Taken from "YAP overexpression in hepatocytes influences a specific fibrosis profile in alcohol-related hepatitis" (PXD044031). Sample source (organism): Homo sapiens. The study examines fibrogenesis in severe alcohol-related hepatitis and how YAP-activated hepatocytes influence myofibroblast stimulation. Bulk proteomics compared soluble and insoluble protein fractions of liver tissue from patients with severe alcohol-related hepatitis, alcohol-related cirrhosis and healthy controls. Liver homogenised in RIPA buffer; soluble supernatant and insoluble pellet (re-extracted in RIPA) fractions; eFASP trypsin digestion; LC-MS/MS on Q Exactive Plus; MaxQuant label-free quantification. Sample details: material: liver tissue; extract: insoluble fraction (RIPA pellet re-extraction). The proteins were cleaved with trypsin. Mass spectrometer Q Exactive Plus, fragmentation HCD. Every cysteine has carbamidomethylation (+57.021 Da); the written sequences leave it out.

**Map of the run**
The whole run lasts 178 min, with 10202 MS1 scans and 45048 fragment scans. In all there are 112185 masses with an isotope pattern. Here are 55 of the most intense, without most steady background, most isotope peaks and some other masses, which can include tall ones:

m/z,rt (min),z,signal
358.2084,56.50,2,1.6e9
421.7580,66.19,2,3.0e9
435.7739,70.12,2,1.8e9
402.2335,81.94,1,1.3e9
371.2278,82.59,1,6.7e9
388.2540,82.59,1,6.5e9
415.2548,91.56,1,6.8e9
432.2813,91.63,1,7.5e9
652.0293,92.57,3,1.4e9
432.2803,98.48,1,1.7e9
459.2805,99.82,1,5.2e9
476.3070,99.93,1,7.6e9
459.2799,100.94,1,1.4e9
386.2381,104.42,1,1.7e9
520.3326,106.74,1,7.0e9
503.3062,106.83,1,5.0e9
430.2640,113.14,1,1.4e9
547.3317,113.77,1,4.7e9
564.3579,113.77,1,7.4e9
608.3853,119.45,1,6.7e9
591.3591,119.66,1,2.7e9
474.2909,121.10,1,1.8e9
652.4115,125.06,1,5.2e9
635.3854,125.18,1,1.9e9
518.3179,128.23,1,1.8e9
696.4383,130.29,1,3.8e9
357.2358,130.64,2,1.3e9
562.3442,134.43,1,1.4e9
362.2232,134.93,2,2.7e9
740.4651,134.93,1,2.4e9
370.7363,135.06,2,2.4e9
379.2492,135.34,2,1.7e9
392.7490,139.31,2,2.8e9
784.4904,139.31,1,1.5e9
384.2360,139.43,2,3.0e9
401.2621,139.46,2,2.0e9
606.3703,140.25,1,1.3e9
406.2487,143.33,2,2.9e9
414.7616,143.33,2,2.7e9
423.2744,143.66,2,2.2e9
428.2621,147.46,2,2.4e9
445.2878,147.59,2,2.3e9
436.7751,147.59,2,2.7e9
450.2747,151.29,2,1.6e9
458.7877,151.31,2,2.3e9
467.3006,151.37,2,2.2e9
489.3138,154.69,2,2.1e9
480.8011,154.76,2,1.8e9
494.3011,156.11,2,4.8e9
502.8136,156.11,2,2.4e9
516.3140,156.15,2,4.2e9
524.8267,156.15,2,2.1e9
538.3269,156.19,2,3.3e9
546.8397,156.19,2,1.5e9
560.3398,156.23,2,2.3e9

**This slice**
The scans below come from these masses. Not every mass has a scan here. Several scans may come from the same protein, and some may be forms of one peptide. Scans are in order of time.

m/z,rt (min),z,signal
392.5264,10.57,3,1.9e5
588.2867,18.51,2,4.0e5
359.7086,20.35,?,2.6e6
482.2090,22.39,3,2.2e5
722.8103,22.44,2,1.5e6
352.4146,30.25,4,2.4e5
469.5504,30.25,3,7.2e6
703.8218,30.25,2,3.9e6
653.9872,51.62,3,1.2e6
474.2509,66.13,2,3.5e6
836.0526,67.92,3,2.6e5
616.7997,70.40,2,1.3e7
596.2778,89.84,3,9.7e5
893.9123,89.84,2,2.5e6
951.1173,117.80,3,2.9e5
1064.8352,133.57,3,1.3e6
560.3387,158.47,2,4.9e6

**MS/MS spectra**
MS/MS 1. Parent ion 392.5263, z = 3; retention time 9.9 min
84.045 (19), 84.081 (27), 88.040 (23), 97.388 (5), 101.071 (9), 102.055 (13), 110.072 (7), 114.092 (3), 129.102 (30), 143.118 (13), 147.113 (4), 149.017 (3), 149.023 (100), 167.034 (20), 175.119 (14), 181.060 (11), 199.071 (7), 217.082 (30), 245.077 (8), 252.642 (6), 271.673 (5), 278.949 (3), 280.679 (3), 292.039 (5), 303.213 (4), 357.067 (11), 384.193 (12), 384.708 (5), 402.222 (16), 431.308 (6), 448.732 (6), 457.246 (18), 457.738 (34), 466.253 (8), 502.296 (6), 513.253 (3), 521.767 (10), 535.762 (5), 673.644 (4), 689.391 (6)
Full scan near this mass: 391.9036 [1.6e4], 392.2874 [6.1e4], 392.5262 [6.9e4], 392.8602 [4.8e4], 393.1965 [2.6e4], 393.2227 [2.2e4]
Matches:
  DEQNEEKKR (prob. 0.99)
From: Myosin-10 (MYH10, P35580)
Labelled peaks:
84.045 19 immonium E-18
84.081 27 immonium K-17
88.040 23 a(1)
97.388 5 n/a
101.071 9 immonium Q
102.055 13 immonium E
110.072 7 n/a
114.092 3 n/a
129.102 30 n/a
143.118 13 n/a
147.113 4 n/a
149.017 3 n/a
149.023 100 n/a
167.034 20 n/a
175.119 14 y(1)
181.060 11 n/a
199.071 7 n/a
217.082 30 a(2)
245.077 8 b(2)
252.642 6 n/a
271.673 5 y(4)-18(2+)
278.949 3 n/a
280.679 3 y(4)(2+)
292.039 5 n/a
303.213 4 y(2)
357.067 11 n/a
384.193 12 n/a
384.708 5 n/a
402.222 16 y(6)(2+)
431.308 6 y(3)
448.732 6 n/a
457.246 18 y(7)-18(2+)
457.738 34 y(7)-17(2+)
466.253 8 y(7)(2+)
502.296 6 n/a
513.253 3 n/a
521.767 10 y(8)-18(2+)
535.762 5 n/a
673.644 4 n/a
689.391 6 y(5)

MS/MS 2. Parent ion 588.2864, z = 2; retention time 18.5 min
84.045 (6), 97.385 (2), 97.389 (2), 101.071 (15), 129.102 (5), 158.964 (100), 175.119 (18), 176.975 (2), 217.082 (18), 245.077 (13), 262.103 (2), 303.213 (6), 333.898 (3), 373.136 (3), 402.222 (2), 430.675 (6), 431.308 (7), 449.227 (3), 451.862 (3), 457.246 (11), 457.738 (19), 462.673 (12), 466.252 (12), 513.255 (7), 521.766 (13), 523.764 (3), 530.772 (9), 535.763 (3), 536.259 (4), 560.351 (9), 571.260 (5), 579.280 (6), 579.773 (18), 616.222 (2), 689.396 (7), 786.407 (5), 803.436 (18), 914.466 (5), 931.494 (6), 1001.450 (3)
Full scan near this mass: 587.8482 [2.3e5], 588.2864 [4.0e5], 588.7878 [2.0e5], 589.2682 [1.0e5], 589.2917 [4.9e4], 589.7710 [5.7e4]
The same neutral mass as scan 1, in a different charge state, but 9 min later. Recurring here: that scan's b(2), y(1), y(2), y(3), y(5), y(6)(2+) and y(7)(2+).
Matches:
  DEQNEEKKR (prob. 0.99)
From: Myosin-10 (MYH10, P35580)
Labelled peaks:
84.045 6 immonium E-18
97.385 2 n/a
97.389 2 n/a
101.071 15 immonium Q
129.102 5 n/a
158.964 100 n/a
175.119 18 y(1)
176.975 2 n/a
217.082 18 a(2)
245.077 13 b(2)
262.103 2 n/a
303.213 6 y(2)
333.898 3 n/a
373.136 3 b(3)
402.222 2 y(6)(2+)
430.675 6 n/a
431.308 7 y(3)
449.227 3 n/a
451.862 3 n/a
457.246 11 y(7)-18(2+)
457.738 19 y(7)-17(2+)
462.673 12 n/a
466.252 12 y(7)(2+)
513.255 7 n/a
521.766 13 y(8)-18(2+)
523.764 3 n/a
530.772 9 y(8)(2+)
535.763 3 n/a
536.259 4 n/a
560.351 9 y(4)
571.260 5 n/a
579.280 6 prec-18(2+)
579.773 18 prec-17(2+)
616.222 2 b(5)
689.396 7 y(5)
786.407 5 y(6)-17
803.436 18 y(6)
914.466 5 y(7)-17
931.494 6 y(7)
1001.450 3 b(8)

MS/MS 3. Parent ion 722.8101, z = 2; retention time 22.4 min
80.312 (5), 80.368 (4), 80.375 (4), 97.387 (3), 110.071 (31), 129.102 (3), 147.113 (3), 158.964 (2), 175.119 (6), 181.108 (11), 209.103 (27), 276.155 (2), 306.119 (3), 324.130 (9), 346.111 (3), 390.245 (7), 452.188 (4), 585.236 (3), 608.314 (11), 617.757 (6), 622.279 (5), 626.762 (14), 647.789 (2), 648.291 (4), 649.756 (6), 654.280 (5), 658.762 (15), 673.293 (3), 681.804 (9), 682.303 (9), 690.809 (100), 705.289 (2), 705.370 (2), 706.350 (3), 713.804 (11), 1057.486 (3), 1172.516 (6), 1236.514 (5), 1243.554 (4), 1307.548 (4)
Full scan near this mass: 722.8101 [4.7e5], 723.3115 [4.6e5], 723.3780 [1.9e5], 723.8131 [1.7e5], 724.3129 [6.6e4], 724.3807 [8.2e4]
Matches:
  HADQYKEQM(ox)EK with a sodium ion in place of a proton (+21.982 Da) (unlocalised) (prob. 0.90)
From: Myosin-10 (MYH10, P35580)
Labelled peaks:
80.312 5 n/a
80.368 4 n/a
80.375 4 n/a
97.387 3 n/a
110.071 31 immonium H
129.102 3 y(1)-18
147.113 3 y(1)
158.964 2 n/a
175.119 6 n/a
181.108 11 a(2)
209.103 27 b(2)
276.155 2 y(2)
306.119 3 b(3)-18
324.130 9 b(3)
346.111 3 n/a
390.245 7 n/a
452.188 4 b(4)
585.236 3 b(9)(2+)
608.314 11 n/a
617.757 6 n/a
622.279 5 y(10)-64(2+)
626.762 14 n/a
647.789 2 n/a
648.291 4 n/a
649.756 6 b(10)(2+)
654.280 5 y(10)(2+)
658.762 15 n/a
673.293 3 n/a
681.804 9 n/a
682.303 9 n/a
690.809 100 prec-64(2+)
705.289 2 n/a
705.370 2 n/a
706.350 3 n/a
713.804 11 prec-18(2+)
1057.486 3 y(8)-64
1172.516 6 y(9)-64
1236.514 5 y(9)
1243.554 4 y(10)-64
1307.548 4 y(10)

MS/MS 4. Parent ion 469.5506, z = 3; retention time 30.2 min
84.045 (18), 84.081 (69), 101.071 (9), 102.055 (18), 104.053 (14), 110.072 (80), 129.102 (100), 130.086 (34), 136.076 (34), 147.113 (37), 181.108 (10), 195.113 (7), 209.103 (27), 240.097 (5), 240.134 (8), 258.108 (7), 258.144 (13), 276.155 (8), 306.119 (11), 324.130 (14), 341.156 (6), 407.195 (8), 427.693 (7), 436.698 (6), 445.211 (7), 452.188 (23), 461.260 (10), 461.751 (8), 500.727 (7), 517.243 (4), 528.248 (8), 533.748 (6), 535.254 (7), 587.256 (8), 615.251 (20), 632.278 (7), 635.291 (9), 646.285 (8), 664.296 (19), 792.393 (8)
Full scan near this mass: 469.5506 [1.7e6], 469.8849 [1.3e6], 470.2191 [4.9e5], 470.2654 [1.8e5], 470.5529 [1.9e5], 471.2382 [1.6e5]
Compared with scan 3, this peptide measures about 37.98 Da lighter. The peaks in common include scan 3's b(2), b(3), b(4), y(1) and y(2). Shifted by that mass, divided by the ion's charge: scan 3's y(10)(2+) to 635.291.
Matches:
  HADQYKEQMEK (prob. 0.99)
From: Myosin-10 (MYH10, P35580)
Labelled peaks:
84.045 18 immonium E-18
84.081 69 immonium K-17
101.071 9 immonium Q
102.055 18 immonium E
104.053 14 immonium M
110.072 80 immonium H
129.102 100 y(1)-18
130.086 34 y(1)-17
136.076 34 immonium Y
147.113 37 y(1)
181.108 10 a(2)
195.113 7 n/a
209.103 27 b(2)
240.097 5 internal EQ-18
240.134 8 n/a
258.108 7 internal EQ
258.144 13 y(2)-18
276.155 8 y(2)
306.119 11 b(3)-18
324.130 14 b(3)
341.156 6 n/a
407.195 8 y(3)
427.693 7 b(7)-18(2+)
436.698 6 b(7)(2+)
445.211 7 n/a
452.188 23 b(4)
461.260 10 n/a
461.751 8 n/a
500.727 7 b(8)(2+)
517.243 4 y(4)-18
528.248 8 n/a
533.748 6 y(8)-17(2+)
535.254 7 y(4)
587.256 8 a(5)
615.251 20 b(5)
632.278 7 n/a
635.291 9 y(10)(2+)
646.285 8 y(5)-18
664.296 19 y(5)
792.393 8 y(6)

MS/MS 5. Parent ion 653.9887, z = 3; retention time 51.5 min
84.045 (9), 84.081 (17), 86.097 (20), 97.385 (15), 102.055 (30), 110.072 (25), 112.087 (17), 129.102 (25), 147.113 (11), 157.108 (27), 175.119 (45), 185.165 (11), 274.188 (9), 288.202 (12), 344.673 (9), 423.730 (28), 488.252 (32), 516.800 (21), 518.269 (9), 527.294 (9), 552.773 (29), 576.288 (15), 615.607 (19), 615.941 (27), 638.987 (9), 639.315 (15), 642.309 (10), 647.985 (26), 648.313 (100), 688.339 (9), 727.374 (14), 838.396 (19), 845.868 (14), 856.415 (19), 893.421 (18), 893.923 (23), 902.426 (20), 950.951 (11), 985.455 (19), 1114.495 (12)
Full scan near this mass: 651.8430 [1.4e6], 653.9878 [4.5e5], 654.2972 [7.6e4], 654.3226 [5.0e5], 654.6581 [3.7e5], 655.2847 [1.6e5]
Matches:
  RQLEEAEEEATRANASR (prob. 0.99)
From: Myosin-10 (MYH10, P35580)
Labelled peaks:
84.045 9 immonium E-18
84.081 17 n/a
86.097 20 immonium L/I
97.385 15 n/a
102.055 30 immonium E
110.072 25 n/a
112.087 17 immonium R-17
129.102 25 n/a
147.113 11 n/a
157.108 27 y(1)-18
175.119 45 y(1)
185.165 11 n/a
274.188 9 n/a
288.202 12 n/a
344.673 9 n/a
423.730 28 y(8)(2+)
488.252 32 y(9)(2+)
516.800 21 n/a
518.269 9 y(5)
527.294 9 b(4)
552.773 29 y(10)(2+)
576.288 15 n/a
615.607 19 n/a
615.941 27 n/a
638.987 9 n/a
639.315 15 b(5)-17
642.309 10 n/a
647.985 26 prec-18(3+)
648.313 100 prec-17(3+)
688.339 9 n/a
727.374 14 b(6)
838.396 19 y(15)(2+)
845.868 14 n/a
856.415 19 b(7)
893.421 18 b(16)(2+)
893.923 23 b(16)(2+) 13C
902.426 20 y(16)(2+)
950.951 11 n/a
985.455 19 b(8)
1114.495 12 b(9)

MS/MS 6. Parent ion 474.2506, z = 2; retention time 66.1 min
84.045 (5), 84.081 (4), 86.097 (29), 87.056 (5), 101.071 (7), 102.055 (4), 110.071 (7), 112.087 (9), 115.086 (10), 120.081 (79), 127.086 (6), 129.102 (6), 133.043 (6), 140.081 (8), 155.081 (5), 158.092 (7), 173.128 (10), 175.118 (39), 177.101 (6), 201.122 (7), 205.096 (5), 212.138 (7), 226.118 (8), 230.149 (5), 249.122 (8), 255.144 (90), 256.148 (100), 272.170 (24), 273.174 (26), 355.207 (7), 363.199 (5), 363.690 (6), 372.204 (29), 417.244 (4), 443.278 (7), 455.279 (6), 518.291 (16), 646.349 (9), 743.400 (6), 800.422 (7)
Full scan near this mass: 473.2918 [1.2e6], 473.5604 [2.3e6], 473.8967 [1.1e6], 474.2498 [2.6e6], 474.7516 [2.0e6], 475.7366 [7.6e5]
Matches:
  FGPQTLER (prob. 0.99)
From: Laminin subunit alpha-5 (LAMA5, O15230)
Labelled peaks:
84.045 5 immonium E-18
84.081 4 n/a
86.097 29 immonium L/I
87.056 5 n/a
101.071 7 immonium Q
102.055 4 immonium E
110.071 7 n/a
112.087 9 immonium R-17
115.086 10 n/a
120.081 79 immonium F
127.086 6 n/a
129.102 6 n/a
133.043 6 n/a
140.081 8 n/a
155.081 5 n/a
158.092 7 y(1)-17
173.128 10 n/a
175.118 39 y(1)
177.101 6 a(2)
201.122 7 n/a
205.096 5 b(2)
212.138 7 n/a
226.118 8 n/a
230.149 5 n/a
249.122 8 n/a
255.144 90 n/a
256.148 100 n/a
272.170 24 n/a
273.174 26 n/a
355.207 7 n/a
363.199 5 y(6)-18(2+)
363.690 6 y(6)-17(2+)
372.204 29 y(6)(2+)
417.244 4 y(3)
443.278 7 n/a
455.279 6 n/a
518.291 16 y(4)
646.349 9 y(5)
743.400 6 y(6)
800.422 7 y(7)

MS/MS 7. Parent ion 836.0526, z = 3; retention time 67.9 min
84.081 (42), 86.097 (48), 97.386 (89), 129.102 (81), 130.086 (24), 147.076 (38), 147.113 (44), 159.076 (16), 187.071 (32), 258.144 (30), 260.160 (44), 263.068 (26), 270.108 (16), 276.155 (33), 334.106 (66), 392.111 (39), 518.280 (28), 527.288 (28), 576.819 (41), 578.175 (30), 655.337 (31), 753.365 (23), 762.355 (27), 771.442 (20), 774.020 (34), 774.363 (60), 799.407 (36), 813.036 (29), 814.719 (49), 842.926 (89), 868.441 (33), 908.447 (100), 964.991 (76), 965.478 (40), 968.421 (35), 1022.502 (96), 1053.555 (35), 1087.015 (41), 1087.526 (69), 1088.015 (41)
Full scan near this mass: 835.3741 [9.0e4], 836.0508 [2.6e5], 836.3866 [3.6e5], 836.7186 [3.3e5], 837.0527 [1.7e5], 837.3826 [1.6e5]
Matches:
  ADM(ox)EDLMSSKDDVGKNVHELEK (prob. 0.99)
From: Myosin-10 (MYH10, P35580)
Labelled peaks:
84.081 42 immonium K-17
86.097 48 immonium L/I
97.386 89 n/a
129.102 81 y(1)-18
130.086 24 y(1)-17
147.076 38 n/a
147.113 44 y(1)
159.076 16 a(2)
187.071 32 b(2)
258.144 30 y(2)-18
260.160 44 n/a
263.068 26 internal DM(ox)
270.108 16 b(3)-64
276.155 33 y(2)
334.106 66 b(3)
392.111 39 internal DM(ox)E
518.280 28 y(4)
527.288 28 y(9)(2+)
576.819 41 y(10)(2+)
578.175 30 b(5)
655.337 31 y(5)
753.365 23 n/a
762.355 27 n/a
771.442 20 n/a
774.020 34 n/a
774.363 60 n/a
799.407 36 y(14)(2+)
813.036 29 n/a
814.719 49 prec-64(3+)
842.926 89 y(15)(2+)
868.441 33 y(7)
908.447 100 y(16)(2+)
964.991 76 y(17)(2+)
965.478 40 n/a
968.421 35 n/a
1022.502 96 y(18)(2+)
1053.555 35 y(9)
1087.015 41 y(19)(2+)
1087.526 69 n/a
1088.015 41 n/a

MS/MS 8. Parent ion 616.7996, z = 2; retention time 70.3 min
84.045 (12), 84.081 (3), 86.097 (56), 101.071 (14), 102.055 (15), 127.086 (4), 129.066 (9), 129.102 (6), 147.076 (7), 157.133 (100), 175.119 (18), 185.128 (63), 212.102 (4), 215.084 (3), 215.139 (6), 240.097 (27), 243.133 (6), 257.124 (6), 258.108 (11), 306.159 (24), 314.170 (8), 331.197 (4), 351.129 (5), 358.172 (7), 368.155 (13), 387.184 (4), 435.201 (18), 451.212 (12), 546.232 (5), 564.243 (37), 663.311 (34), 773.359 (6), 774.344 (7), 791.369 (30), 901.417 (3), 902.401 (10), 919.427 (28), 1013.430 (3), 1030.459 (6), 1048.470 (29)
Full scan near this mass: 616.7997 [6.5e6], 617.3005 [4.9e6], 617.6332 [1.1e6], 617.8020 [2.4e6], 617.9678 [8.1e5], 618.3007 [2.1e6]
Matches:
  ALEQQVEEMR (prob. 0.99)
From: Myosin-10 (MYH10, P35580)
Labelled peaks:
84.045 12 immonium E-18
84.081 3 n/a
86.097 56 immonium L/I
101.071 14 immonium Q
102.055 15 immonium E
127.086 4 n/a
129.066 9 n/a
129.102 6 n/a
147.076 7 n/a
157.133 100 a(2)
175.119 18 y(1)
185.128 63 b(2)
212.102 4 n/a
215.084 3 n/a
215.139 6 internal LE-28
240.097 27 internal EQ-18
243.133 6 internal LE
257.124 6 internal QQ
258.108 11 internal EQ
306.159 24 y(2)
314.170 8 b(3)
331.197 4 n/a
351.129 5 n/a
358.172 7 n/a
368.155 13 n/a
387.184 4 y(6)-18(2+)
435.201 18 y(3)
451.212 12 y(7)-18(2+)
546.232 5 y(4)-18
564.243 37 y(4)
663.311 34 y(5)
773.359 6 y(6)-18
774.344 7 y(6)-17
791.369 30 y(6)
901.417 3 y(7)-18
902.401 10 y(7)-17
919.427 28 y(7)
1013.430 3 n/a
1030.459 6 y(8)-18
1048.470 29 y(8)

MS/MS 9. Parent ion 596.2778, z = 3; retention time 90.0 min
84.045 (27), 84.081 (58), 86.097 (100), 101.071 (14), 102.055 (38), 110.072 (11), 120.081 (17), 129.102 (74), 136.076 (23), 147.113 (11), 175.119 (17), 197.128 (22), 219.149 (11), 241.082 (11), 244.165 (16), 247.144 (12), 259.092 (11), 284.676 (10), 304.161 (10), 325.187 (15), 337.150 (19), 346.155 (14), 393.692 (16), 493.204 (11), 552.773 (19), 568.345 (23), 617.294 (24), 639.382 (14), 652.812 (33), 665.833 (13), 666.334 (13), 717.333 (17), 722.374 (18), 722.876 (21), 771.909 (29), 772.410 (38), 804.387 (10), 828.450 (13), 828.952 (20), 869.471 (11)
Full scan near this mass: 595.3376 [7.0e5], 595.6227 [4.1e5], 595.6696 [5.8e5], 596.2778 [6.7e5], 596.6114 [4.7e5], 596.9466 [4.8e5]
Matches:
  (pyro)-QLEEAEEEATRANASR (prob. 0.90)
From: Myosin-10 (MYH10, P35580)
Labelled peaks:
84.045 27 a(1)
84.081 58 n/a
86.097 100 immonium L/I
101.071 14 immonium Q
102.055 38 immonium E
110.072 11 n/a
120.081 17 n/a
129.102 74 n/a
136.076 23 n/a
147.113 11 n/a
175.119 17 y(1)
197.128 22 a(2)
219.149 11 n/a
241.082 11 n/a
244.165 16 n/a
247.144 12 n/a
259.092 11 n/a
284.676 10 n/a
304.161 10 n/a
325.187 15 n/a
337.150 19 n/a
346.155 14 n/a
393.692 16 n/a
493.204 11 n/a
552.773 19 y(10)(2+)
568.345 23 n/a
617.294 24 y(11)(2+)
639.382 14 n/a
652.812 33 y(12)(2+)
665.833 13 n/a
666.334 13 n/a
717.333 17 y(13)(2+)
722.374 18 n/a
722.876 21 n/a
771.909 29 n/a
772.410 38 n/a
804.387 10 n/a
828.450 13 y(8)-18
828.952 20 n/a
869.471 11 n/a

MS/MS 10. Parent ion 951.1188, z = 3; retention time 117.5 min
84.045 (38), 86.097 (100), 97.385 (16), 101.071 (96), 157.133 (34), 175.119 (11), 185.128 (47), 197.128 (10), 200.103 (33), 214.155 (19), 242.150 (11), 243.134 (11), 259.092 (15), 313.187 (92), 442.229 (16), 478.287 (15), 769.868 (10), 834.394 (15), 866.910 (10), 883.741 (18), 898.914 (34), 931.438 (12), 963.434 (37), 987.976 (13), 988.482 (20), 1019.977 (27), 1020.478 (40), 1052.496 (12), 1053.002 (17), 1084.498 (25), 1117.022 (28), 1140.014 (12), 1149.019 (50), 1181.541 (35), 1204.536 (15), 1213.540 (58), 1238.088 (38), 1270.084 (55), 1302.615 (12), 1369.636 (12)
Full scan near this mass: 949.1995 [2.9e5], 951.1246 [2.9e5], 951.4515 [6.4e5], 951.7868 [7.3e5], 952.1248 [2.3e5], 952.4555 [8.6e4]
Matches:
  IAQLEEELEEEQSNM(ox)ELLNDRFR (prob. 0.99)
From: Myosin-10 (MYH10, P35580)
Labelled peaks:
84.045 38 immonium E-18
86.097 100 immonium L/I
97.385 16 n/a
101.071 96 immonium Q
157.133 34 a(2)
175.119 11 y(1)
185.128 47 b(2)
197.128 10 n/a
200.103 33 internal AQ
214.155 19 internal QL-28
242.150 11 internal QL
243.134 11 internal LE
259.092 15 internal EE
313.187 92 b(3)
442.229 16 internal AQLE
478.287 15 y(3)
769.868 10 y(12)(2+)
834.394 15 y(13)(2+)
866.910 10 y(14)-64(2+)
883.741 18 n/a
898.914 34 y(14)(2+)
931.438 12 y(15)-64(2+)
963.434 37 y(15)(2+)
987.976 13 y(16)-64(2+)
988.482 20 y(16)-64(2+) 13C
1019.977 27 y(16)(2+)
1020.478 40 y(16)(2+) 13C
1052.496 12 y(17)-64(2+)
1053.002 17 y(17)-64(2+) 13C
1084.498 25 y(17)(2+)
1117.022 28 y(18)-64(2+)
1140.014 12 y(18)-18(2+)
1149.019 50 y(18)(2+)
1181.541 35 y(19)-64(2+)
1204.536 15 y(19)-18(2+)
1213.540 58 y(19)(2+)
1238.088 38 y(20)-64(2+)
1270.084 55 y(20)(2+)
1302.615 12 n/a
1369.636 12 y(22)(2+)

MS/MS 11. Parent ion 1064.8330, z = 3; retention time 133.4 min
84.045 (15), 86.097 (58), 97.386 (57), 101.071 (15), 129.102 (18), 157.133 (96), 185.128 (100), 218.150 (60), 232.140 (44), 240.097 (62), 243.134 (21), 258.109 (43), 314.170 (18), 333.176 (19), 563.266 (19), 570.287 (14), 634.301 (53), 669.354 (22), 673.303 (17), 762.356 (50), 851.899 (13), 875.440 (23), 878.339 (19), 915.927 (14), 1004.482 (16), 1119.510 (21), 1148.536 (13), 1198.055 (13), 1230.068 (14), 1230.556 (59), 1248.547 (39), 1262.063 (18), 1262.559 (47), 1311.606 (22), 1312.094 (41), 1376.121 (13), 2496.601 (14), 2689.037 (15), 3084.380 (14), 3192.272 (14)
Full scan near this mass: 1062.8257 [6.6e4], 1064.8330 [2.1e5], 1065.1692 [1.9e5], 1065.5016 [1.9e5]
Matches:
  ALEQQVEEM(ox)RTQ(deam)LEELEDELQATEDAK (prob. 0.85)
From: Myosin-10 (MYH10, P35580)
Labelled peaks:
84.045 15 immonium E-18
86.097 58 immonium L/I
97.386 57 n/a
101.071 15 immonium Q
129.102 18 y(1)-18
157.133 96 a(2)
185.128 100 b(2)
218.150 60 y(2)
232.140 44 n/a
240.097 62 internal EQ-18
243.134 21 internal LE
258.109 43 internal EQ
314.170 18 b(3)
333.176 19 y(3)
563.266 19 y(5)
570.287 14 b(5)
634.301 53 y(6)
669.354 22 b(6)
673.303 17 n/a
762.356 50 y(7)
851.899 13 b(14)(2+)
875.440 23 y(8)
878.339 19 n/a
915.927 14 n/a
1004.482 16 y(9)
1119.510 21 y(10)
1148.536 13 n/a
1198.055 13 y(20)(2+)
1230.068 14 n/a
1230.556 59 b(10)
1248.547 39 y(11)
1262.063 18 n/a
1262.559 47 y(21)(2+)
1311.606 22 n/a
1312.094 41 y(22)(2+)
1376.121 13 y(23)(2+)
2496.601 14 n/a
2689.037 15 n/a
3084.380 14 n/a
3192.272 14 n/a

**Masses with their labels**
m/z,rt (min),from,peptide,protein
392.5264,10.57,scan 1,DEQNEEKKR,MYH10
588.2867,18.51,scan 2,DEQNEEKKR,MYH10
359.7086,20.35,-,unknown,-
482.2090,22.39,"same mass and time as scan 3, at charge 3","HADQYKEQM(ox)EK, carrying a sodium ion in place of a proton (+21.982 Da) at an undetermined site",MYH10
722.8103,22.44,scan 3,HADQYKEQM(ox)EK with a sodium ion in place of a proton (+21.982 Da); the site is not settled,MYH10
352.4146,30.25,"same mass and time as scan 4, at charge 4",HADQYKEQMEK,MYH10
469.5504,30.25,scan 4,HADQYKEQMEK,MYH10
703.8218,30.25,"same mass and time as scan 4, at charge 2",HADQYKEQMEK,MYH10
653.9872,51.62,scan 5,RQLEEAEEEATRANASR,MYH10
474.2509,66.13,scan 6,FGPQTLER,LAMA5
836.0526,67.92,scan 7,ADM(ox)EDLMSSKDDVGKNVHELEK,MYH10
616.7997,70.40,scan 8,ALEQQVEEMR,MYH10
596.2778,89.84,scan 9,(pyro)-QLEEAEEEATRANASR,MYH10
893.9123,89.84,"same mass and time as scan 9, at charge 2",(pyro)-QLEEAEEEATRANASR,MYH10
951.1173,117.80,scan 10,IAQLEEELEEEQSNM(ox)ELLNDRFR,MYH10
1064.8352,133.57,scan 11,ALEQQVEEM(ox)RTQ(deam)LEELEDELQATEDAK,MYH10
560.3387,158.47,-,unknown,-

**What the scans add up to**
- Scans 1, 2, 3, 4, 5, 7, 8, 9, 10 and 11: 8 peptides of Myosin-10 (MYH10, P35580). These scans cover residues 1511-1532, 1536-1562, 1584-1592, 1738-1760, 1864-1874 and 1884-1900 of its 1976 residues.